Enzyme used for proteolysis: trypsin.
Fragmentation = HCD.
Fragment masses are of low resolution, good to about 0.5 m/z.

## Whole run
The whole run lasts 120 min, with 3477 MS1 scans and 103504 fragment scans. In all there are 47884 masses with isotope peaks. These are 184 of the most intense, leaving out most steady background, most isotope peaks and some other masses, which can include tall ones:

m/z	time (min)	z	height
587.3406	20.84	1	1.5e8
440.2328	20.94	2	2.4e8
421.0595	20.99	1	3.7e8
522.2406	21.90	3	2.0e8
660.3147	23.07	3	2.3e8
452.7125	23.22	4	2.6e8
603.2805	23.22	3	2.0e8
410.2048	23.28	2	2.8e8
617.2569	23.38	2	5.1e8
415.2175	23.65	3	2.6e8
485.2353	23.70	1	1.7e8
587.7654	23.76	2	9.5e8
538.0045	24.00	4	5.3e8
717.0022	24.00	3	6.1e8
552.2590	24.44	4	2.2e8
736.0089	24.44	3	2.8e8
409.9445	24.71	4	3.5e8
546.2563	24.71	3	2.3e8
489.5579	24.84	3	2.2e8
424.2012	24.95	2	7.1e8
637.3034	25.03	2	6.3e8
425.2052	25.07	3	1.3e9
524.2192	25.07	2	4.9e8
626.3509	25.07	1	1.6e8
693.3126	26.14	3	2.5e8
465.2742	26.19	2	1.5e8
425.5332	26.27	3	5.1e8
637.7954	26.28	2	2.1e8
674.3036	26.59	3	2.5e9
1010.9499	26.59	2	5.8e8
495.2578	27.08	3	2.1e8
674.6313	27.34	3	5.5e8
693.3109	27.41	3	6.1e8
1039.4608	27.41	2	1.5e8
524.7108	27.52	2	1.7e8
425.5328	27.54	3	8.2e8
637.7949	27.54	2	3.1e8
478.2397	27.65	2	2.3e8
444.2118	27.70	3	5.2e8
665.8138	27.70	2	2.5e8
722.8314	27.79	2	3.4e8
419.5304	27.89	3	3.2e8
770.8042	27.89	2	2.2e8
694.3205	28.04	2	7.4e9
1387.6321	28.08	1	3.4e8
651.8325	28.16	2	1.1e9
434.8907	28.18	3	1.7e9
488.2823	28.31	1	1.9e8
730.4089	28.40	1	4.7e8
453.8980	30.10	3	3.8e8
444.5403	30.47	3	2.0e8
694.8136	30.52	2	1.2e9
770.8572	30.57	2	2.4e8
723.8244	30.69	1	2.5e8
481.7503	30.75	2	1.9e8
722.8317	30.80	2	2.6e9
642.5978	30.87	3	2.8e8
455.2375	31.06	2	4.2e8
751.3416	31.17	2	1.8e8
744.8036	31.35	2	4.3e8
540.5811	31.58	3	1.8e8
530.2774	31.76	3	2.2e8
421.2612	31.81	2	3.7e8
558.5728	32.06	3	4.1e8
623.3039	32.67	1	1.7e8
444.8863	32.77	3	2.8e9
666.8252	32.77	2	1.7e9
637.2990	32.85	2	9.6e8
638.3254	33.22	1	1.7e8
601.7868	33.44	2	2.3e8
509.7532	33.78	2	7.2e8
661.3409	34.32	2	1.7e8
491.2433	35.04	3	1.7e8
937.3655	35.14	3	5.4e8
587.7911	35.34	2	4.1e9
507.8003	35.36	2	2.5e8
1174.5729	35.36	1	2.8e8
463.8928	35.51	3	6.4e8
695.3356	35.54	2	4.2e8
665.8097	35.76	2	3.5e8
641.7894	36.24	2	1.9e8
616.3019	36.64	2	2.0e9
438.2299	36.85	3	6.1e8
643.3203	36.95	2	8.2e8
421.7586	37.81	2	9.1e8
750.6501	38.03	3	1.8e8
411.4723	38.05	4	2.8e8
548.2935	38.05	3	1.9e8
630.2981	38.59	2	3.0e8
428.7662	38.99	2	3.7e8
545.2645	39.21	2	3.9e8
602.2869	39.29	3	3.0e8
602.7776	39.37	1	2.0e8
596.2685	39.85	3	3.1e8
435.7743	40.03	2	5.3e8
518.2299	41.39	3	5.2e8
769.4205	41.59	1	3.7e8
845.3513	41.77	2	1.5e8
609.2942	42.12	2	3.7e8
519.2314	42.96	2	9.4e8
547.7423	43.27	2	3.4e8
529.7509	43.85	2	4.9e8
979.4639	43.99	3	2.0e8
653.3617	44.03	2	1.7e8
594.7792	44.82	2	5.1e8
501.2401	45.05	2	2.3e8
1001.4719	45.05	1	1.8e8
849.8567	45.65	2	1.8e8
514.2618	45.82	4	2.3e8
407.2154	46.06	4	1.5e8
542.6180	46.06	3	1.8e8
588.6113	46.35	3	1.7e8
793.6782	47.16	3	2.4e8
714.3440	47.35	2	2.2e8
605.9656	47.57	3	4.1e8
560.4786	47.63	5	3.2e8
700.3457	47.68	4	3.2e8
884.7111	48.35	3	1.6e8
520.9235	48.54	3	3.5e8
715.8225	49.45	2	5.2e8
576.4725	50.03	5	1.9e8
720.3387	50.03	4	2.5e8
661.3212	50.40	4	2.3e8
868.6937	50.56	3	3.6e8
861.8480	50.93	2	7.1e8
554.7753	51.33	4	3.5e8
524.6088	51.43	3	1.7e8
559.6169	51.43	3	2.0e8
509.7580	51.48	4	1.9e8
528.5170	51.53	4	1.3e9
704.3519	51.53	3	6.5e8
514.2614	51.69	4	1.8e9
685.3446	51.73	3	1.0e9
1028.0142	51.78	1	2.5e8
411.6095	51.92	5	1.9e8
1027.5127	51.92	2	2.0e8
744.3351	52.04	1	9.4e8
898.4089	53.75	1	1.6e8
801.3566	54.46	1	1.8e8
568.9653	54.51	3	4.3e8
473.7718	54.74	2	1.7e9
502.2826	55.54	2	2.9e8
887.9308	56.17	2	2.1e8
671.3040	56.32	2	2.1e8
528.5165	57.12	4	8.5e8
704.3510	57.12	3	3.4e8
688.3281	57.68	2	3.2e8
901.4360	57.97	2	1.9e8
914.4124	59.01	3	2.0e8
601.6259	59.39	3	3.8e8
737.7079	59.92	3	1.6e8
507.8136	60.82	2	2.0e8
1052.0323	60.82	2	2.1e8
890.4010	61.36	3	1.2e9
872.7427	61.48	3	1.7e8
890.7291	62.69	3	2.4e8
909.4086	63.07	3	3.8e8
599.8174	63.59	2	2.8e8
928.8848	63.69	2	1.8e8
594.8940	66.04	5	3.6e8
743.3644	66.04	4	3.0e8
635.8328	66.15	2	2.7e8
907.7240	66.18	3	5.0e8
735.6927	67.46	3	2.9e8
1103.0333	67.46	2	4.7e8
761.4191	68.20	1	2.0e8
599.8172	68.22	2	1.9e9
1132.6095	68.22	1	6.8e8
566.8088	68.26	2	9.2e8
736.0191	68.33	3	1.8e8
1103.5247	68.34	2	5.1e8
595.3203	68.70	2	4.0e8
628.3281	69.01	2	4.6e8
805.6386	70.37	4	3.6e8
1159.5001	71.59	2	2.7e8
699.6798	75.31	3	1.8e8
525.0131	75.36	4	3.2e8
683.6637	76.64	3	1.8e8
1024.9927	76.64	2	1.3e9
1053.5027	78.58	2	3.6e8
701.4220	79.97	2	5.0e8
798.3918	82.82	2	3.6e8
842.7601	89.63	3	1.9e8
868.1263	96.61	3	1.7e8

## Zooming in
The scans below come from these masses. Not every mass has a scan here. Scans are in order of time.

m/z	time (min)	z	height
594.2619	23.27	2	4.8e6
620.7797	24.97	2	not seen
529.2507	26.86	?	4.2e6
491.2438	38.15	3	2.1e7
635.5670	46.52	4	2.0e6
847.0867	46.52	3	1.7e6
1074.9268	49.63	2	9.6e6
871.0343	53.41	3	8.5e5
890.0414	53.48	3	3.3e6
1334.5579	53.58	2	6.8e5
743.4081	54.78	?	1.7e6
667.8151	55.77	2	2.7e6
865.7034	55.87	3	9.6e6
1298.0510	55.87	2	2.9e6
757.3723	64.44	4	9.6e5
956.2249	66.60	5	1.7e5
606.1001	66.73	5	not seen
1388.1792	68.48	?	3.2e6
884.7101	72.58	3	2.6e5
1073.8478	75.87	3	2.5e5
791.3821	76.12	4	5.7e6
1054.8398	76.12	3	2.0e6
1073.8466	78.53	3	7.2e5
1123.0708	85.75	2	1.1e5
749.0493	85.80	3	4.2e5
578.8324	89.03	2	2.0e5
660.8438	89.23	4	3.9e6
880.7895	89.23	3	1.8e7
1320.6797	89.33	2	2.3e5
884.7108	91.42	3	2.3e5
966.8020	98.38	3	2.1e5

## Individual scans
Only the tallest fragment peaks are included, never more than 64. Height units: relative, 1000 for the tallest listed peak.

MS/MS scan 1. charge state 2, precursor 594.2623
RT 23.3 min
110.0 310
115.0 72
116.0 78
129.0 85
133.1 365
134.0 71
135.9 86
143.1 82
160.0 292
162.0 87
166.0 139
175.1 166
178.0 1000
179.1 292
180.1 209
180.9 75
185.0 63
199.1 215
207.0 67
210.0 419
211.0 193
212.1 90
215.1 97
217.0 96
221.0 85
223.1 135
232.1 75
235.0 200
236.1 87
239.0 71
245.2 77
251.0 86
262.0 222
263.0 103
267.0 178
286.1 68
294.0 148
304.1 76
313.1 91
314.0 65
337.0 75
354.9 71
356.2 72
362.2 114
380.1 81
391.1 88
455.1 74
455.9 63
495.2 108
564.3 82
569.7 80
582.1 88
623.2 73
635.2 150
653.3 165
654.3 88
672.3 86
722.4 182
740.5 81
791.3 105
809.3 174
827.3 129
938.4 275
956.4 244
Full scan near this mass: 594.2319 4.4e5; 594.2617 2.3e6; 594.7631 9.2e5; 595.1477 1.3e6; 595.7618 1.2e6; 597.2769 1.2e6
Fragment annotation: 133.1 = y1 +N | 232.1 = y2 +V | 267.0 = b2 +HE | 380.1 = b3 +L | 495.2 = b4 +D | 582.1 = b5 +S | 653.3 = b6 +A | 827.3 = b8 +SS | 956.4 = b9 +E | 115.0 = y1-H2O | 116.0 = y1-NH3 | 215.1 = y2-NH3 | 791.3 = y8-NH3 | 362.2 = b3-H2O | 635.2 = b6-H2O | 722.4 = b7-H2O | 809.3 = b8-H2O | 938.4 = b9-H2O | 239.0 = a2 | 654.3 = b6 iso1
Top hit: HELDSASSEVN
Estimated confidence: secure

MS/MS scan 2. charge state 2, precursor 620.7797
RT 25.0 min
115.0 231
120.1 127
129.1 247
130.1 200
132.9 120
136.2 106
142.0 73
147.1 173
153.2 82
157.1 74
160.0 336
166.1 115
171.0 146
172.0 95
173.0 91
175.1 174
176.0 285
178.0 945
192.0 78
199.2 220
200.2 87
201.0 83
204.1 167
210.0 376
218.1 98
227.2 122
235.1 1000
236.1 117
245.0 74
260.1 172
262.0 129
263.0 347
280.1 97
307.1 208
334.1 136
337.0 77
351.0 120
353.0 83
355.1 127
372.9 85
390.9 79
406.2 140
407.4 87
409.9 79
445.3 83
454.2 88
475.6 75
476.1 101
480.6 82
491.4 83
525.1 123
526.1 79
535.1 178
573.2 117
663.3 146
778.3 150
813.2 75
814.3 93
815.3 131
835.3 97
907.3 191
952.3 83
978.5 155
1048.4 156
Fragment annotation: 147.1 = y1 +K | 307.1 = y2 +C[Carbamidomethyl] | 406.2 = y3 +V | 535.1 = y4 +E | 663.3 = y5 +K | 778.3 = y6 +D | 907.3 = y7 +E | 454.2 = y7²⁺ | 978.5 = y8 +A | 263.0 = b2 +DF | 334.1 = b3 +A | 835.3 = b7 | 129.1 = y1-H2O | 245.0 = b2-H2O | 235.1 = a2 | 120.1 = F immonium
Top hit: DFAEDKEVC[Carbamidomethyl]K
Estimated confidence: secure

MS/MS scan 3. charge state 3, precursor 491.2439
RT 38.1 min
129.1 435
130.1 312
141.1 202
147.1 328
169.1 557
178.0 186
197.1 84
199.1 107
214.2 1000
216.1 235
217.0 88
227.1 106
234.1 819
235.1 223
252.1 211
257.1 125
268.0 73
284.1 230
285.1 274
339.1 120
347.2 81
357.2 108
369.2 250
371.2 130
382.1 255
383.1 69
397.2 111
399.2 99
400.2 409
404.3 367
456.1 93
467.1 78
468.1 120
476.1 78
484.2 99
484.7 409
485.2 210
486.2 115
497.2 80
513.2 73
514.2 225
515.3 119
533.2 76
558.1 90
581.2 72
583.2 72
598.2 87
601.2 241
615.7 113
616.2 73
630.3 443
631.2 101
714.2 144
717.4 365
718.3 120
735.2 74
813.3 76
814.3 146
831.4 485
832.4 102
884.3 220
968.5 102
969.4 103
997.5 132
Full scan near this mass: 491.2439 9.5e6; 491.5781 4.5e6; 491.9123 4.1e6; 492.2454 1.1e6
Fragment annotation: 147.1 = y1 +K | 234.1 = y2 +S | 347.2 = y3 +I | 404.3 = y4 +G | 533.2 = y5 +E | 630.3 = y6 +P | 717.4 = y7 +S | 831.4 = y8 +N | 968.5 = y9 +H | 484.7 = y9²⁺ | 558.1 = y10²⁺ +F | 615.7 = y11²⁺ +D | 129.1 = b1 +[Carbamidomethyl]-A | 357.2 = b3 +LD | 216.1 = y2-H2O | 339.1 = b3-H2O | 369.2 = b6-H2O²⁺ | 214.2 = a2 | 631.2 = y6 iso1 | 718.3 = y7 iso1 | 832.4 = y8 iso1
Top hit: [Carbamidomethyl]-ALDFHNSPEGISK
Estimated confidence: favoured
Not ruled out: ALD[Carbamidomethyl]FHNSPEGISK (outside chance)

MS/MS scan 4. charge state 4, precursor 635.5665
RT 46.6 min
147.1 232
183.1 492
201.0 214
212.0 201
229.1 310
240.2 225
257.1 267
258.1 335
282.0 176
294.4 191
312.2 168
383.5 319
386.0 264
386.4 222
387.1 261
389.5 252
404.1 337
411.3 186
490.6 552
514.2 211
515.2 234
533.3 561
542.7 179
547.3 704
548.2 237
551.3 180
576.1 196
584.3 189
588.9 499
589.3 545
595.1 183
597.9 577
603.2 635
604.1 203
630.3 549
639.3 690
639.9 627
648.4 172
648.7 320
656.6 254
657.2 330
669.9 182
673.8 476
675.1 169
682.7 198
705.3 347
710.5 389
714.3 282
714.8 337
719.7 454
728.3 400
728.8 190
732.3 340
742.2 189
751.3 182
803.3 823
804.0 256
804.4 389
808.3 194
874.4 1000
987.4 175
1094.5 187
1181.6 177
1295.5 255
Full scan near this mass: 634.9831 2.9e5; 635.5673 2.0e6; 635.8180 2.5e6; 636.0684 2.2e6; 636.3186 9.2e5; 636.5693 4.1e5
Fragment annotation: 147.1 = y1 +K | 404.1 = y3 +QE | 603.2 = y5 +AQ | 732.3 = y6 +E | 803.3 = y7 +A | 874.4 = y8 +A | 987.4 = y9 +L | 542.7 = y10²⁺ +P | 673.8 = y12²⁺ +TC[Carbamidomethyl] | 229.1 = b5²⁺ | 514.2 = b6 +G | 490.6 = b10²⁺ | 547.3 = b11²⁺ +L | 597.9 = b12²⁺ +T | 1295.5 = b13 +T | 648.7 = b13²⁺ | 728.3 = b14²⁺ +C[Carbamidomethyl] | 515.2 = y4-NH3 | 714.3 = y6-H2O | 588.9 = b12-H2O²⁺ | 639.3 = b13-H2O²⁺ | 258.1 = b6²⁺ or y2-H2O | 604.1 = y5 iso1
Top hit: KSAVAGDHVDLTTC[Carbamidomethyl]PLAAEAQQEK
Estimated confidence: secure

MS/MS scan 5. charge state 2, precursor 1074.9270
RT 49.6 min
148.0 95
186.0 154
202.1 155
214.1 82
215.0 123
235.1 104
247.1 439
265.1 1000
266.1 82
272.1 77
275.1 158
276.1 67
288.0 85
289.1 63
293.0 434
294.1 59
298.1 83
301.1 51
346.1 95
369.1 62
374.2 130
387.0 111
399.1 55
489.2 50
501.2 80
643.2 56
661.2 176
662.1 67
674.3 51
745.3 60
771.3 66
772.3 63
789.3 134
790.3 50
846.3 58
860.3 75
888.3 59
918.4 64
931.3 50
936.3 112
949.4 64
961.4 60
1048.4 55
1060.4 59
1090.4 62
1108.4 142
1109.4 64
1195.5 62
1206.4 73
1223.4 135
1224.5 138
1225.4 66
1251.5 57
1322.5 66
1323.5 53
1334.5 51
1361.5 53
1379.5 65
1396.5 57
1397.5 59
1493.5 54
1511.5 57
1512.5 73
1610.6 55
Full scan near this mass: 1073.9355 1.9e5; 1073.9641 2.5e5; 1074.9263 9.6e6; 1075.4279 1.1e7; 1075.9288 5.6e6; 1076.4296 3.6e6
Fragment annotation: 148.0 = y1 +E | 247.1 = y2 +V | 1195.5 = y10 | 293.0 = b2 +EY | 1251.5 = b10 | 275.1 = b2-H2O | 374.2 = b3-H2O | 489.2 = b4-H2O | 661.2 = b6-H2O | 936.3 = b8-H2O | 1334.5 = b11-H2O | 265.1 = a2 | 1223.4 = a10 | 662.1 = b6-H2O iso1
Top hit: EYVDGDFQC[Carbamidomethyl]HTFDSSNVE
Estimated confidence: probable

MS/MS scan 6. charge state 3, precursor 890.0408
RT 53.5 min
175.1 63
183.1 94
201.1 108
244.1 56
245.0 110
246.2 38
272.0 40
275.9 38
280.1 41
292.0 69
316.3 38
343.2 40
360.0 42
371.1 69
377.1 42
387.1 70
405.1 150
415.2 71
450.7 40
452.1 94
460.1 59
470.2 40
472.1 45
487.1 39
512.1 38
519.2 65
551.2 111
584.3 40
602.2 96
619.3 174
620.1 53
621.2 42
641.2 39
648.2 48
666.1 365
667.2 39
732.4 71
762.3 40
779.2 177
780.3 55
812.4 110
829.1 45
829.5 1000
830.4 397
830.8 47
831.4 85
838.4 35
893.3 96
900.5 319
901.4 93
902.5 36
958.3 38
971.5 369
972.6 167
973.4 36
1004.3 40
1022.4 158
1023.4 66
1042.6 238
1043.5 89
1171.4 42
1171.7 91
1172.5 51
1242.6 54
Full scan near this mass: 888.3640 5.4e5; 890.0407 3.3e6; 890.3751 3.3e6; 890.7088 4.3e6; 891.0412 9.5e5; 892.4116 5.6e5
Fragment annotation: 175.1 = y1 +R | 619.3 = y5 | 732.4 = y6 +L | 829.5 = y7 +P | 900.5 = y8 +A | 450.7 = y8²⁺ | 971.5 = y9 +A | 1042.6 = y10 +A | 1171.7 = y11 +E | 1242.6 = y12 +A | 292.0 = b2 +[Carbamidomethyl]-M[Oxidation]S | 452.1 = b3 +C[Carbamidomethyl] | 551.2 = b4 +V | 666.1 = b5 +D | 779.2 = b6 +I | 893.3 = b7 +N | 1022.4 = b8 +E | 343.2 = y3-NH3 | 602.2 = y5-NH3 | 812.4 = y7-NH3 | 648.2 = b5-H2O | 1004.3 = b8-H2O | 667.2 = b5 iso1 | 780.3 = b6 iso1 | 830.4 = y7 iso1 | 901.4 = y8 iso1 | 972.6 = y9 iso1 | 1023.4 = b8 iso1 | 1043.5 = y10 iso1 | 1172.5 = y11 iso1
Top hit: [Carbamidomethyl]-M[Oxidation]SC[Carbamidomethyl]VDINEC[Carbamidomethyl]DEAEAAAPLC[Carbamidomethyl]VNAR
Estimated confidence: favoured

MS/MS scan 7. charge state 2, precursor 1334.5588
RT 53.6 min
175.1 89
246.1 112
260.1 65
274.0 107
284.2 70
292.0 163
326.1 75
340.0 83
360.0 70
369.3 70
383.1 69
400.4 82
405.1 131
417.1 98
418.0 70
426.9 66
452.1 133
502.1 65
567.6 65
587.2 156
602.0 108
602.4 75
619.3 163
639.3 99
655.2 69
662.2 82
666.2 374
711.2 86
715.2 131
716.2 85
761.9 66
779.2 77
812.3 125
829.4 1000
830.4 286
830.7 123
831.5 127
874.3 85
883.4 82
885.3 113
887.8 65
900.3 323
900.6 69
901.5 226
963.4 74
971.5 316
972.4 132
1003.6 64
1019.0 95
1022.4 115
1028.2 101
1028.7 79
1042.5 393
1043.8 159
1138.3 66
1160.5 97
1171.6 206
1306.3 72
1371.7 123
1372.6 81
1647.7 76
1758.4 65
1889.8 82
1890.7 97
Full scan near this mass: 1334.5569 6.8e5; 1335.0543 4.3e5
Fragment annotation: 175.1 = y1 +R | 246.1 = y2 +A | 360.0 = y3 +N | 619.3 = y5 +C[Carbamidomethyl]V | 829.4 = y7 +PL | 900.3 = y8 +A | 971.5 = y9 +A | 1042.5 = y10 +A | 1171.6 = y11 +E | 1371.7 = y13 +EA | 1889.8 = y17 | 292.0 = b2 +[Carbamidomethyl]-M[Oxidation]S | 452.1 = b3 +C[Carbamidomethyl] | 666.2 = b5 +VD | 779.2 = b6 +I | 1022.4 = b8 +NE | 602.4 = y5-NH3 | 812.3 = y7-NH3 | 883.4 = y8-NH3 | 274.0 = b2-H2O | 830.4 = y7 iso1 | 972.4 = y9 iso1 | 1372.6 = y13 iso1 | 1890.7 = y17 iso1
Top hit: [Carbamidomethyl]-M[Oxidation]SC[Carbamidomethyl]VDINEC[Carbamidomethyl]DEAEAAAPLC[Carbamidomethyl]VNAR
Estimated confidence: favoured

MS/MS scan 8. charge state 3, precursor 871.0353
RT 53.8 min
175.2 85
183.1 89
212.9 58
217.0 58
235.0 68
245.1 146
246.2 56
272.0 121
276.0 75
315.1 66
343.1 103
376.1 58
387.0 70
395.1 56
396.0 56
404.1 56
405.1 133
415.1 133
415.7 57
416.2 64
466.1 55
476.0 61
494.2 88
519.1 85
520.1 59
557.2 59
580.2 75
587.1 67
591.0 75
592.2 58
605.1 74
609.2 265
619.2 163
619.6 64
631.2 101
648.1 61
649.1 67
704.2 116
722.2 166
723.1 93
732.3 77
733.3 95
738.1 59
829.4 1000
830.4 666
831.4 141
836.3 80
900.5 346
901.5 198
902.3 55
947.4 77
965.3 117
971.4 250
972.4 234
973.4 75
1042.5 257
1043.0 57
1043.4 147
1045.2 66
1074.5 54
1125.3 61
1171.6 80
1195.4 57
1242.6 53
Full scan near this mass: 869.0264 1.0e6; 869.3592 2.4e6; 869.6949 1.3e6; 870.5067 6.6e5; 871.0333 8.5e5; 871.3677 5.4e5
Fragment annotation: 175.2 = y1 +R | 619.2 = y5 | 732.3 = y6 +L | 829.4 = y7 +P | 415.1 = y7²⁺ | 900.5 = y8 +A | 971.4 = y9 +A | 1042.5 = y10 +A | 1171.6 = y11 +E | 1242.6 = y12 +A | 235.0 = b2 +M[Oxidation]S | 395.1 = b3 +C[Carbamidomethyl] | 494.2 = b4 +V | 609.2 = b5 +D | 722.2 = b6 +I | 836.3 = b7 +N | 965.3 = b8 +E | 1125.3 = b9 +C[Carbamidomethyl] | 343.1 = y3-NH3 | 217.0 = b2-H2O | 476.0 = b4-H2O | 704.2 = b6-H2O | 947.4 = b8-H2O | 466.1 = a4 | 723.1 = b6 iso1 | 830.4 = y7 iso1 | 901.5 = y8 iso1
Top hit: M[Oxidation]SC[Carbamidomethyl]VDINEC[Carbamidomethyl]DEAEAAAPLC[Carbamidomethyl]VNAR
Estimated confidence: secure

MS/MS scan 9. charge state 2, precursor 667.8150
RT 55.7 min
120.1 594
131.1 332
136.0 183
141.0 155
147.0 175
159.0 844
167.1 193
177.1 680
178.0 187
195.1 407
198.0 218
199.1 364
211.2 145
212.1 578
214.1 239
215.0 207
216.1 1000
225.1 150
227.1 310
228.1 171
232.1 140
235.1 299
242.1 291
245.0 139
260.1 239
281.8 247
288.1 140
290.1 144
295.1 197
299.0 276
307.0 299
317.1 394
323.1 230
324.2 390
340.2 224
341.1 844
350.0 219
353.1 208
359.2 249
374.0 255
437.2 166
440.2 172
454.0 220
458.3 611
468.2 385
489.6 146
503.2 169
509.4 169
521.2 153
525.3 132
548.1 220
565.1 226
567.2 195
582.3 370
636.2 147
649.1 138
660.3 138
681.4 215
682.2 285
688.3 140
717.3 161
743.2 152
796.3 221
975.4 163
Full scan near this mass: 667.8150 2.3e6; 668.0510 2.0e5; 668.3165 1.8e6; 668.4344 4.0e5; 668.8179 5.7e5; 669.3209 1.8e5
Fragment annotation: 177.1 = y2 +TG | 212.1 = b2 +NP | 341.1 = b3 +E | 454.0 = b4 +L | 582.3 = b5 +Q | 681.4 = b6 +V | 796.3 = b7 +D | 521.2 = y6-H2O | 636.2 = y7-H2O | 195.1 = b2-NH3 | 323.1 = b3-H2O | 324.2 = b3-NH3 | 437.2 = b4-NH3 | 565.1 = b5-NH3 | 120.1 = F immonium
Top hit: NPELQVDFGTGTG
Estimated confidence: secure

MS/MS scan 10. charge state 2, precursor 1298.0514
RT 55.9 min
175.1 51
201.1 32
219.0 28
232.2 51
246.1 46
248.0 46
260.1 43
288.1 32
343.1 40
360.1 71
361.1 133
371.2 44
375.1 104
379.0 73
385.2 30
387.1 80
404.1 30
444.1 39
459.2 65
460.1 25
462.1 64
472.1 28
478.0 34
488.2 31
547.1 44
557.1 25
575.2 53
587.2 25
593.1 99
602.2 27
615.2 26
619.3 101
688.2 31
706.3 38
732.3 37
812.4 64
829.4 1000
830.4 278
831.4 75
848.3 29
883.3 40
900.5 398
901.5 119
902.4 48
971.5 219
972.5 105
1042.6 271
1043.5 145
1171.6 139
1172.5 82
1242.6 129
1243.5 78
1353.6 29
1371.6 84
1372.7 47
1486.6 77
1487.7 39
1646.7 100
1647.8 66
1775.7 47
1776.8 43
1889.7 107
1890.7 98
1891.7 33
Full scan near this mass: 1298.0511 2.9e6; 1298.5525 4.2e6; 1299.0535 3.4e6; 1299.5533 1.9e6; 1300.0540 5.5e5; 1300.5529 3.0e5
Relative to scan 8, this peptide measures about 16.00 Da lighter. Recurring here: that scan's y5, y6, y7, y8, y9, y10, y11 and y12. Moved by the same mass: that scan's b2 to 219.0, b3 to 379.0, b4 to 478.0, b5 to 593.1, b6 to 706.3.
Fragment annotation: 175.1 = y1 +R | 246.1 = y2 +A | 360.1 = y3 +N | 459.2 = y4 +V | 619.3 = y5 +C[Carbamidomethyl] | 732.3 = y6 +L | 829.4 = y7 +P | 900.5 = y8 +A | 971.5 = y9 +A | 1042.6 = y10 +A | 1171.6 = y11 +E | 1242.6 = y12 +A | 1371.6 = y13 +E | 1486.6 = y14 +D | 1646.7 = y15 +C[Carbamidomethyl] | 1775.7 = y16 +E | 1889.7 = y17 +N | 219.0 = b2 +MS | 379.0 = b3 +C[Carbamidomethyl] | 478.0 = b4 +V | 593.1 = b5 +D | 706.3 = b6 +I | 343.1 = y3-NH3 | 602.2 = y5-NH3 | 812.4 = y7-NH3 | 883.3 = y8-NH3 | 1353.6 = y13-H2O | 201.1 = b2-H2O | 361.1 = b3-H2O | 575.2 = b5-H2O | 688.2 = b6-H2O | 830.4 = y7 iso1 | 901.5 = y8 iso1 | 972.5 = y9 iso1 | 1043.5 = y10 iso1 | 1172.5 = y11 iso1 | 1243.5 = y12 iso1 | 1372.7 = y13 iso1 | 1487.7 = y14 iso1 | 1647.8 = y15 iso1 | 1776.8 = y16 iso1 | 1890.7 = y17 iso1
Top hit: MSC[Carbamidomethyl]VDINEC[Carbamidomethyl]DEAEAAAPLC[Carbamidomethyl]VNAR
Estimated confidence: secure

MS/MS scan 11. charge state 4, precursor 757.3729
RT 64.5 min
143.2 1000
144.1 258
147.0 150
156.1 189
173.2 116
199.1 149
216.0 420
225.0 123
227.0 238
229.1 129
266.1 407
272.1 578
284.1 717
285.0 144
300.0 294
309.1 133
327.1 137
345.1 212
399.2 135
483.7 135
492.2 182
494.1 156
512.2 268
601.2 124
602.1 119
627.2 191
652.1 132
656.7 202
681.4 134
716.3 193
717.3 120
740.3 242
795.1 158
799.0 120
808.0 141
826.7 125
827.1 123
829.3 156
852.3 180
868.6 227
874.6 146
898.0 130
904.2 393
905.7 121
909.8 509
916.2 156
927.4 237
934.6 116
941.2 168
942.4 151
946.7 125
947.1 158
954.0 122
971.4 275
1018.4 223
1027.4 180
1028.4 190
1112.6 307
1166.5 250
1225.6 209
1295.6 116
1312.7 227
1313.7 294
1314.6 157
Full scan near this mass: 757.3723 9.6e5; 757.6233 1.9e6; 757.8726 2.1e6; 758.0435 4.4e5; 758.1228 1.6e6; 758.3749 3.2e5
Fragment annotation: 147.0 = y1 +K | 284.1 = y2 +H | 399.2 = y3 +D | 512.2 = y4 +L | 627.2 = y5 +D | 740.3 = y6 +L | 868.6 = y7 +K | 492.2 = y8²⁺ +D | 1112.6 = y9 +E | 1225.6 = y10 +L | 1312.7 = y11 +S | 656.7 = y11²⁺ | 799.0 = y13²⁺ +FH | 927.4 = y15²⁺ +QE | 971.4 = y16²⁺ +S | 1027.4 = y17²⁺ +L | 909.8 = y23³⁺ | 300.0 = b2 +[Carbamidomethyl]-IE | 266.1 = y2-H2O | 1295.6 = y11-NH3 | 143.2 = a1 | 272.1 = a2 | 716.3 = b12²⁺ or y12-H2O²⁺
Top hit: [Carbamidomethyl]-IESQENSKLSQEFHSLEDKLDLDHK
Estimated confidence: uncertain
Not ruled out: IE[Carbamidomethyl]SQENSKLSQEFHSLEDKLDLDHK (outside chance)

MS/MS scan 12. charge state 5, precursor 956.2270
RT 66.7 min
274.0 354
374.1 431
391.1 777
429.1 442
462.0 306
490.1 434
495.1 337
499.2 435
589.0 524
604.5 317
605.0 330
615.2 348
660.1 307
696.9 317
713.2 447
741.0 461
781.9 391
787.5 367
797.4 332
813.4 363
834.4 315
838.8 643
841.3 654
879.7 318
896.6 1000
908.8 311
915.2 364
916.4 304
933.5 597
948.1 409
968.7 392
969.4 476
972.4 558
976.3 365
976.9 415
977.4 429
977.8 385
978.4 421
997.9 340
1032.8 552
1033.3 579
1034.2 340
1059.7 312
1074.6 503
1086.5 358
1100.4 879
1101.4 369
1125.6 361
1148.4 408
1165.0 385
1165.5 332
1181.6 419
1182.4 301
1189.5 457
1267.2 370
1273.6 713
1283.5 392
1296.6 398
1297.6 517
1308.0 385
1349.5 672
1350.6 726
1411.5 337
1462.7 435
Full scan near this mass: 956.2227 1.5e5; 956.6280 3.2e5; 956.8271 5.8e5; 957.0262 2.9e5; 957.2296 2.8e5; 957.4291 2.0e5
Fragment annotation: 429.1 = y4 | 589.0 = y5 +C[Carbamidomethyl] | 1074.6 = y9 | 1189.5 = y10 +D | 1349.5 = y11 +C[Carbamidomethyl] | 1462.7 = y12 +I | 908.8 = y23³⁺ | 972.4 = b7 | 1100.4 = b8 +K | 1296.6 = b10 +PV | 1165.0 = b18²⁺ | 1308.0 = b21²⁺ +NGN | 1101.4 = b8 iso1
Top hit: YHDRDVWKPVPC[Carbamidomethyl]QIC[Carbamidomethyl]VC[Carbamidomethyl]DNGNVLC[Carbamidomethyl]DDVIC[Carbamidomethyl]DELKDC[Carbamidomethyl]PNAK
Estimated confidence: secure

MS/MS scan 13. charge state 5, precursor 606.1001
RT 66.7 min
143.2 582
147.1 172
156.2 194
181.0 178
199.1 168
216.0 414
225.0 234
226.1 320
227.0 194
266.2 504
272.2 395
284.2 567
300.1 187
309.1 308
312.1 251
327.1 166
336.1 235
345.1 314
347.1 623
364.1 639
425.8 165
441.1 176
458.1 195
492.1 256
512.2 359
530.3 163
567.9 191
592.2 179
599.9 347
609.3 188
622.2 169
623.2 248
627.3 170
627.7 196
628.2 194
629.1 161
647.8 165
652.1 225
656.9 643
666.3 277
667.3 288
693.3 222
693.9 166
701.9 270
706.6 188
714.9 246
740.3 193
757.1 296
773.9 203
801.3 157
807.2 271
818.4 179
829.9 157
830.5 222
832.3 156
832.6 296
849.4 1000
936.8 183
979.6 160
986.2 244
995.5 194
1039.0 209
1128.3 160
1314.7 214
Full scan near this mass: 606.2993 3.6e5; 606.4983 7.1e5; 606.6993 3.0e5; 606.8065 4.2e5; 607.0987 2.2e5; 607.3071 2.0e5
Fragment annotation: -
Top hit: unassigned

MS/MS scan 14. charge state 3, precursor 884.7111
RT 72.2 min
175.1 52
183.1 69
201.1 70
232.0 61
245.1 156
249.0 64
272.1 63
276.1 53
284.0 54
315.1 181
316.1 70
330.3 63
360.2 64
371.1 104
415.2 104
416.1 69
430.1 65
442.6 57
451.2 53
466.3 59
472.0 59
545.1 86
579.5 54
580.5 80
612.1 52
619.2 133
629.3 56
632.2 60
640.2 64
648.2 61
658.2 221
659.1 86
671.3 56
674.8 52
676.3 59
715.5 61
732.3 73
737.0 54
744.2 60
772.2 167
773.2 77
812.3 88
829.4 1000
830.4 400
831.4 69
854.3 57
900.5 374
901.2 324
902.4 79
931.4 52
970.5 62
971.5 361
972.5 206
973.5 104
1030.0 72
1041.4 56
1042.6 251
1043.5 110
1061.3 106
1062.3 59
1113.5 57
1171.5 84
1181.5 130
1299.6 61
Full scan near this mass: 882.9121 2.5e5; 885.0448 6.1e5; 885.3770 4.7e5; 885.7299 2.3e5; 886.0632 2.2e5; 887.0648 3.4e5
Fragment annotation: 175.1 = y1 +R | 360.2 = y3 +NA | 619.2 = y5 +C[Carbamidomethyl]V | 829.4 = y7 +PL | 415.2 = y7²⁺ | 900.5 = y8 +A | 971.5 = y9 +A | 1042.6 = y10 +A | 1171.5 = y11 +E | 276.1 = b2 +M[Carbamidomethyl]S | 632.2 = b5-H2O | 830.4 = y7 iso1 | 972.5 = y9 iso1 | 1043.5 = y10 iso1
Top hit: M[Carbamidomethyl]SC[Carbamidomethyl]VDINEC[Carbamidomethyl]DEAEAAAPLC[Carbamidomethyl]VNAR
Estimated confidence: outside chance
Not ruled out: [Carbamidomethyl]-MSC[Carbamidomethyl]VDINEC[Carbamidomethyl]DEAEAAAPLC[Carbamidomethyl]VNAR (outside chance); MSC[Carbamidomethyl]VDINEC[Carbamidomethyl]DE[Carbamidomethyl]AEAAAPLC[Carbamidomethyl]VNAR (outside chance); MSC[Carbamidomethyl]VDINEC[Carbamidomethyl]DEAE[Carbamidomethyl]AAAPLC[Carbamidomethyl]VNAR (outside chance)

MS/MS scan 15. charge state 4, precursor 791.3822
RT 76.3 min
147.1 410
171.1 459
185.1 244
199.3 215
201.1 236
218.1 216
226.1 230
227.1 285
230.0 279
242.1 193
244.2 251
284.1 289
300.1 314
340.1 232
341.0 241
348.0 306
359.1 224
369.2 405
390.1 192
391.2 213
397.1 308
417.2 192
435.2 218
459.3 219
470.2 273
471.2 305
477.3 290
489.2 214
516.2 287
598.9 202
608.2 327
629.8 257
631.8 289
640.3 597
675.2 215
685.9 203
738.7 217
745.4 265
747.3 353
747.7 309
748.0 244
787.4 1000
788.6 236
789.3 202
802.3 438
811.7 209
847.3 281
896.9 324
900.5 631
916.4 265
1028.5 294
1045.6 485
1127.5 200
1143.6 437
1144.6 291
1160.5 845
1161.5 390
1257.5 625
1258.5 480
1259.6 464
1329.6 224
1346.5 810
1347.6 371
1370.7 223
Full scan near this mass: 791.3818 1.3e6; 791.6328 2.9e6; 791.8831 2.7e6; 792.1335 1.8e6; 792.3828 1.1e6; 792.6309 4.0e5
Fragment annotation: 147.1 = y1 +K | 218.1 = y2 +A | 390.1 = y4 +AT | 477.3 = y5 +S | 608.2 = y6 +M | 745.4 = y7 +H | 802.3 = y8 +G | 916.4 = y9 +N | 1045.6 = y10 +E | 1160.5 = y11 +D | 1346.5 = y13 +SV | 747.3 = y14²⁺ +F | 811.7 = y15²⁺ +E | 847.3 = y16²⁺ +A | 896.9 = y17²⁺ +V | 244.2 = b2 +KD | 341.0 = b3 +P | 171.1 = b3²⁺ | 470.2 = b4 +E | 640.3 = b6 +GL | 787.4 = b7 +F | 900.5 = b8 +L | 1028.5 = b9 +Q | 1143.6 = b10 +D | 1257.5 = b11 +N | 1370.7 = b12 +I | 685.9 = b12²⁺ | 201.1 = y2-NH3 | 459.3 = y5-H2O | 1329.6 = y13-NH3 | 226.1 = b2-H2O | 227.1 = b2-NH3 | 1144.6 = b10 iso1 | 1161.5 = y11 iso1 | 1258.5 = b11 iso1 | 1347.6 = y13 iso1
Top hit: KDPEGLFLQDNIVAEFSVDENGHMSATAK
Estimated confidence: secure

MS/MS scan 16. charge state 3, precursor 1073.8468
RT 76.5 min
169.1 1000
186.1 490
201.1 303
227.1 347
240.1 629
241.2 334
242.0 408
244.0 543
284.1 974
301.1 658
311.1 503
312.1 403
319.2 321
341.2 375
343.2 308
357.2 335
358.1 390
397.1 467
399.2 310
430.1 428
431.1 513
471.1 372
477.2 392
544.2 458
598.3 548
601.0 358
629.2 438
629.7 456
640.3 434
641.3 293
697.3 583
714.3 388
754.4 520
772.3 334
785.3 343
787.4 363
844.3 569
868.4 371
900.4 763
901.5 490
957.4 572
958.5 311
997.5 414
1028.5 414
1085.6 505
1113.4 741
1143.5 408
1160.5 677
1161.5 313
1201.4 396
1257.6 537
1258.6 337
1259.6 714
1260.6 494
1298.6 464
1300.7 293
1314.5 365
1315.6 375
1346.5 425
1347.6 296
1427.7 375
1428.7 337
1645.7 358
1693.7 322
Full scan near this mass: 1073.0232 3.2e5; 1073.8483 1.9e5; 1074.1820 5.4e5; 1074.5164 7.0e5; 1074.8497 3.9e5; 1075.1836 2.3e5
Fragment annotation: -
Top hit: unassigned

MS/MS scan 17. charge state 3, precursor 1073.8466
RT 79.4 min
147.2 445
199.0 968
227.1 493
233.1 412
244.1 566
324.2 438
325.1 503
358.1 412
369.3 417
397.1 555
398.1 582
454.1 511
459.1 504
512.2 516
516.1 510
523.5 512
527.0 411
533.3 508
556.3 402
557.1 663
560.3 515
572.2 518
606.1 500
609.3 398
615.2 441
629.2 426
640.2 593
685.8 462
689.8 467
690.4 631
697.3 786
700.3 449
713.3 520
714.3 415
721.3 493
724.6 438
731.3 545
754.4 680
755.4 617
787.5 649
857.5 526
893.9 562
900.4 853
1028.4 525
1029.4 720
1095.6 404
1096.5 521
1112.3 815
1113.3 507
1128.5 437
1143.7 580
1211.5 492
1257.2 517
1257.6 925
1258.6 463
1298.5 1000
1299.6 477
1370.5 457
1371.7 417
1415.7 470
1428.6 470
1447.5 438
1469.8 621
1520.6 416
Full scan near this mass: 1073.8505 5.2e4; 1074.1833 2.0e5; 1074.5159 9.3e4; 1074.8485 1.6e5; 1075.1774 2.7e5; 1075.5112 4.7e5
Fragment annotation: 147.2 = y1 +K | 1096.5 = y20²⁺ | 244.1 = b2 +KD | 640.2 = b6 | 787.5 = b7 +F | 900.4 = b8 +L | 1028.4 = b9 +Q | 1143.7 = b10 +D | 1257.6 = b11 +N | 1370.5 = b12 +I | 1469.8 = b13 +V | 1415.7 = b25²⁺ | 1258.6 = b11 iso1 | 1371.7 = b12 iso1
Top hit: KDPEGLFLQDNIVAEFSVDENGHM[Carbamidomethyl]SATAK
Estimated confidence: uncertain
Not ruled out: KDPEGLFLQDNIVAEFSVDENGH[Carbamidomethyl]MSATAK (outside chance)

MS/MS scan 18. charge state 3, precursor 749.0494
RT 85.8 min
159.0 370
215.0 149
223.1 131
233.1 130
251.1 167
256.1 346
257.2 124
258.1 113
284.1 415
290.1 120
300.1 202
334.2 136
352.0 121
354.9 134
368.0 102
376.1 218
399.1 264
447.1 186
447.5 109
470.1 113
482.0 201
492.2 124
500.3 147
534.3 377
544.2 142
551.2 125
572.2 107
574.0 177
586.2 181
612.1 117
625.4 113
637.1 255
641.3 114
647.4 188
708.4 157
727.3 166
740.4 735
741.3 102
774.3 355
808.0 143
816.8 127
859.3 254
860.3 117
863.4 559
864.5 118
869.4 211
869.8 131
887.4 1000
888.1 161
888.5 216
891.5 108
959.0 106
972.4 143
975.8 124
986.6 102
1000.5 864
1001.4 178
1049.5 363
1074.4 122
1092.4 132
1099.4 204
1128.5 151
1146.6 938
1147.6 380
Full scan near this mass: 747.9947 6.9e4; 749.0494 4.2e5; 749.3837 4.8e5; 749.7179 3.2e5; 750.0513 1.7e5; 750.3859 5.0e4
Fragment annotation: 376.1 = y3 +TQK | 534.3 = y5 +SA | 647.4 = y6 +L | 863.4 = y8 +DT | 1049.5 = y9 +W | 1146.6 = y10 +P | 574.0 = y10²⁺ | 251.1 = b2 +HI | 625.4 = b5 +TLC[Carbamidomethyl] | 740.4 = b6 +D | 887.4 = b7 +F | 1000.5 = b8 +I | 334.2 = b3-H2O | 869.4 = b7-H2O | 223.1 = a2 | 972.4 = a8 | 233.1 = b2-H2O or b4²⁺ | 159.0 = W immonium | 741.3 = b6 iso1 | 864.5 = y8 iso1 | 1001.4 = b8 iso1 | 1147.6 = y10 iso1
Top hit: HITLC[Carbamidomethyl]DFIVPWDTLSATQK
Estimated confidence: secure

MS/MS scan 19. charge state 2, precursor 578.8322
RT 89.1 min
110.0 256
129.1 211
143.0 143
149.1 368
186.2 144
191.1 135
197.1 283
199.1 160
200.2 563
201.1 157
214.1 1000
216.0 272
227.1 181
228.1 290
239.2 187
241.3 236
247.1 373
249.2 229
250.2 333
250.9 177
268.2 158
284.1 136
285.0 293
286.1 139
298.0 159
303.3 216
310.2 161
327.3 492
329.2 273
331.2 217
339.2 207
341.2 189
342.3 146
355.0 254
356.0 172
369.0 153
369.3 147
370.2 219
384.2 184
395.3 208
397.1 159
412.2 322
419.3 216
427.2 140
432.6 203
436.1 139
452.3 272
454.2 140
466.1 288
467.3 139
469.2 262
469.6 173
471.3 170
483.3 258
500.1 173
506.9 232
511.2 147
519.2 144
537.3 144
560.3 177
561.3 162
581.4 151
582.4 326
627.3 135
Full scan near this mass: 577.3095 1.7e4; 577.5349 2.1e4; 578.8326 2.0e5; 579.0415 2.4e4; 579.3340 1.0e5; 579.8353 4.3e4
Fragment annotation: 247.1 = y2 +ID | 214.1 = b2 +VN | 327.3 = b3 +L | 511.2 = b5 +LA | 582.4 = b6 +A | 197.1 = b2-NH3 | 310.2 = b3-NH3 | 186.2 = a2
Top hit: VNLLAALTNID
Estimated confidence: secure

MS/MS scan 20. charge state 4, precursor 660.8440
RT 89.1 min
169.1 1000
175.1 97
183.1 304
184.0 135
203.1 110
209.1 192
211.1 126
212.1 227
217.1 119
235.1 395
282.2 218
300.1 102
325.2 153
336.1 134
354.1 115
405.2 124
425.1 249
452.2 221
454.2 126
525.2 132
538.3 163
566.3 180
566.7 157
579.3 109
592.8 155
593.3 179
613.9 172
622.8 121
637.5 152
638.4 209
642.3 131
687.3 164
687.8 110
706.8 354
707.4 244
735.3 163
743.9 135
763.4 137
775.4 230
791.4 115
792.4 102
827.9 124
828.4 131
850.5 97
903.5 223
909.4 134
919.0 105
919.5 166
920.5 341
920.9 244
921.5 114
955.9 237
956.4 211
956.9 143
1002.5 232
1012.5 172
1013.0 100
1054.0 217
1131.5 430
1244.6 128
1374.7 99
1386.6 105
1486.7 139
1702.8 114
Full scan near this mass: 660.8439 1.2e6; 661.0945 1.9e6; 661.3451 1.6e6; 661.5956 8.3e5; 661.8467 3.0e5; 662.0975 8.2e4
Fragment annotation: 235.1 = y2 +TD | 336.1 = y3 +T | 1131.5 = y20²⁺ | 169.1 = b2 +AP | 282.2 = b3 +L | 735.3 = b7 | 919.5 = b9 +AL | 592.8 = b11²⁺ +HQ | 642.3 = b12²⁺ +V | 706.8 = b13²⁺ +E | 763.4 = b14²⁺ +I | 828.4 = b15²⁺ +E | 217.1 = y2-H2O | 919.0 = b17-H2O²⁺
Top hit: APLPNLEALHQVEIELSEHALTTD
Estimated confidence: secure

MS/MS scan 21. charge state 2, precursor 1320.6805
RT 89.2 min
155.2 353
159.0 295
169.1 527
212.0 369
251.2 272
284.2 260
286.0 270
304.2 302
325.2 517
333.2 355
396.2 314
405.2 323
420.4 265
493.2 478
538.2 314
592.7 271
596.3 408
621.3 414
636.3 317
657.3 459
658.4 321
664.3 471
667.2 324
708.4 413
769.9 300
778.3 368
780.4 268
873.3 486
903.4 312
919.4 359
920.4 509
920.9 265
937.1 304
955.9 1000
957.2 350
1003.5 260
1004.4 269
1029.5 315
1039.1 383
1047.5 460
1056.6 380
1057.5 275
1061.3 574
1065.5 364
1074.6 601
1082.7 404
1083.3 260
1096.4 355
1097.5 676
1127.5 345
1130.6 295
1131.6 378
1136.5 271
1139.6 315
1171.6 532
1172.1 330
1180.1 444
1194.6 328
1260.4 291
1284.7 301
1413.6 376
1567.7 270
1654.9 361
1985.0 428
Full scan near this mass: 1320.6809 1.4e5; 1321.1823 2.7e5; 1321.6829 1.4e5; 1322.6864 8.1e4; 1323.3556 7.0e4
The same neutral mass as scan 20, at another charge and at about the same time. Shared peaks include that scan's b2, b9 and y20²⁺.
Fragment annotation: 657.3 = y6 | 873.3 = y8 +SE | 1074.6 = y19²⁺ | 1131.6 = y20²⁺ +N | 1180.1 = y21²⁺ +P | 169.1 = b2 +AP | 493.2 = b5 +LPN | 919.4 = b9 | 1056.6 = b10 +H | 1654.9 = b15 | 1567.7 = y14-NH3 | 1057.5 = b10 iso1
Top hit: APLPNLEALHQVEIELSEHALTTD
Estimated confidence: secure

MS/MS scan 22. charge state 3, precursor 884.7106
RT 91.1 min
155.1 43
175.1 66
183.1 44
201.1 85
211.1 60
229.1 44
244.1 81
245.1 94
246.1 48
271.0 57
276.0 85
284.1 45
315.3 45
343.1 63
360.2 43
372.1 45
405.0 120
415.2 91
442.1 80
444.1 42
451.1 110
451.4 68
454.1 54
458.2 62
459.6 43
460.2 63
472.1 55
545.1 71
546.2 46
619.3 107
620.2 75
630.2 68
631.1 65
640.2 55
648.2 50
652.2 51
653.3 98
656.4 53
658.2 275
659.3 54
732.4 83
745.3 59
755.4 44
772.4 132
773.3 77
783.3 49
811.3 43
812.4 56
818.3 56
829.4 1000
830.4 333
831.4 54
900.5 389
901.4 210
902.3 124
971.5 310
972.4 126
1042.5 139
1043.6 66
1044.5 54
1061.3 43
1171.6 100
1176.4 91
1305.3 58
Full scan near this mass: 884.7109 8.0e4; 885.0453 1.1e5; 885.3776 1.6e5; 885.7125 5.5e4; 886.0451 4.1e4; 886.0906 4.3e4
Fragment annotation: 175.1 = y1 +R | 360.2 = y3 +NA | 619.3 = y5 +C[Carbamidomethyl]V | 732.4 = y6 +L | 829.4 = y7 +P | 415.2 = y7²⁺ | 900.5 = y8 +A | 451.1 = y8²⁺ | 971.5 = y9 +A | 1042.5 = y10 +A | 1171.6 = y11 +E | 276.0 = b2 +[Carbamidomethyl]-MS | 229.1 = y2-NH3 | 812.4 = y7-NH3 | 745.3 = b6-H2O | 830.4 = y7 iso1 | 901.4 = y8 iso1 | 972.4 = y9 iso1 | 1043.6 = y10 iso1
Top hit: [Carbamidomethyl]-MSC[Carbamidomethyl]VDINEC[Carbamidomethyl]DEAEAAAPLC[Carbamidomethyl]VNAR
Estimated confidence: outside chance
Not ruled out: M[Carbamidomethyl]SC[Carbamidomethyl]VDINEC[Carbamidomethyl]DEAEAAAPLC[Carbamidomethyl]VNAR (outside chance); MSC[Carbamidomethyl]VD[Carbamidomethyl]INEC[Carbamidomethyl]DEAEAAAPLC[Carbamidomethyl]VNAR (outside chance); MSC[Carbamidomethyl]VDINEC[Carbamidomethyl]DE[Carbamidomethyl]AEAAAPLC[Carbamidomethyl]VNAR (outside chance)

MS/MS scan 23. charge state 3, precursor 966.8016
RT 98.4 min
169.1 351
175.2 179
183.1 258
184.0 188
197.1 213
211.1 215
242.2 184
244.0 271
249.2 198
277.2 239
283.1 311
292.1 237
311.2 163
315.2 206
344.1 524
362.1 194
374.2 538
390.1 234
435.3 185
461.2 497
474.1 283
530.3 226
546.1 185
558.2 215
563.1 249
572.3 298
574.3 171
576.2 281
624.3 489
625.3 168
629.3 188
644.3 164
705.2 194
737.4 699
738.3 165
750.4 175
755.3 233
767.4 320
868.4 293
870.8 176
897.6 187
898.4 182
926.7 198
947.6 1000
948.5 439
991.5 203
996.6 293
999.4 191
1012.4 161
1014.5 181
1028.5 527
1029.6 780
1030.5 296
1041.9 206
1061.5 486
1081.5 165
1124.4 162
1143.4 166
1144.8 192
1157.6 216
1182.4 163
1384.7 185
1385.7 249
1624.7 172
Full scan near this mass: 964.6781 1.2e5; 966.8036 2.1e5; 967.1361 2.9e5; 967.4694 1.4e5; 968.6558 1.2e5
Fragment annotation: 374.2 = y4 | 461.2 = y5 +S | 624.3 = y6 +Y | 737.4 = y7 +L | 947.6 = y9 +PI | 1061.5 = y10 +N | 755.3 = y14²⁺ | 1624.7 = y15 +D | 576.2 = b5 | 999.4 = b8 +FYL | 1081.5 = b18²⁺ | 362.1 = b3-H2O | 558.2 = b5-H2O | 705.2 = b6-H2O | 625.3 = y6 iso1 | 738.3 = y7 iso1 | 948.5 = y9 iso1
Top hit: ESYPVFYLFQDGDFENPILYSGAVK
Estimated confidence: probable

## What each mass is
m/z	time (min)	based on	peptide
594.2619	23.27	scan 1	HELDSASSEVN
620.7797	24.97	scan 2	DFAEDKEVC[Carbamidomethyl]K
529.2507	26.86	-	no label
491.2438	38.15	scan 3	[Carbamidomethyl]-ALDFHNSPEGISK (uncertain)
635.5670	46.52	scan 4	KSAVAGDHVDLTTC[Carbamidomethyl]PLAAEAQQEK
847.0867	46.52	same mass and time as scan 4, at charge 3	KSAVAGDHVDLTTC[Carbamidomethyl]PLAAEAQQEK
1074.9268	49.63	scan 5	EYVDGDFQC[Carbamidomethyl]HTFDSSNVE
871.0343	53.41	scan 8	M[Oxidation]SC[Carbamidomethyl]VDINEC[Carbamidomethyl]DEAEAAAPLC[Carbamidomethyl]VNAR
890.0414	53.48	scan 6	[Carbamidomethyl]-M[Oxidation]SC[Carbamidomethyl]VDINEC[Carbamidomethyl]DEAEAAAPLC[Carbamidomethyl]VNAR (uncertain)
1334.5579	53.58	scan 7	[Carbamidomethyl]-M[Oxidation]SC[Carbamidomethyl]VDINEC[Carbamidomethyl]DEAEAAAPLC[Carbamidomethyl]VNAR (uncertain)
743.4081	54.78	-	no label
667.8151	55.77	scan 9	NPELQVDFGTGTG
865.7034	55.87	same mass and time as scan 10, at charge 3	MSC[Carbamidomethyl]VDINEC[Carbamidomethyl]DEAEAAAPLC[Carbamidomethyl]VNAR
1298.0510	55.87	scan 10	MSC[Carbamidomethyl]VDINEC[Carbamidomethyl]DEAEAAAPLC[Carbamidomethyl]VNAR
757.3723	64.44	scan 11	[Carbamidomethyl]-IESQENSKLSQEFHSLEDKLDLDHK (uncertain)
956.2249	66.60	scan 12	YHDRDVWKPVPC[Carbamidomethyl]QIC[Carbamidomethyl]VC[Carbamidomethyl]DNGNVLC[Carbamidomethyl]DDVIC[Carbamidomethyl]DELKDC[Carbamidomethyl]PNAK
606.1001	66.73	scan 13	no label
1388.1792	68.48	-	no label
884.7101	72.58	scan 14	M[Carbamidomethyl]SC[Carbamidomethyl]VDINEC[Carbamidomethyl]DEAEAAAPLC[Carbamidomethyl]VNAR (only a guess)
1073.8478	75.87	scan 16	no label
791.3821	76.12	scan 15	KDPEGLFLQDNIVAEFSVDENGHMSATAK
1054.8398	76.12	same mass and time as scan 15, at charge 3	KDPEGLFLQDNIVAEFSVDENGHMSATAK
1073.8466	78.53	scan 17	KDPEGLFLQDNIVAEFSVDENGHM[Carbamidomethyl]SATAK (only a guess)
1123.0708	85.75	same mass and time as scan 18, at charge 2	HITLC[Carbamidomethyl]DFIVPWDTLSATQK
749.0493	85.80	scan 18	HITLC[Carbamidomethyl]DFIVPWDTLSATQK
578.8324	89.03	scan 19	VNLLAALTNID
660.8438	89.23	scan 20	APLPNLEALHQVEIELSEHALTTD
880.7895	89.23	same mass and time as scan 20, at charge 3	APLPNLEALHQVEIELSEHALTTD
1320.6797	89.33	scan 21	APLPNLEALHQVEIELSEHALTTD
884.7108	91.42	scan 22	[Carbamidomethyl]-MSC[Carbamidomethyl]VDINEC[Carbamidomethyl]DEAEAAAPLC[Carbamidomethyl]VNAR (only a guess)
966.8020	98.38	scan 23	ESYPVFYLFQDGDFENPILYSGAVK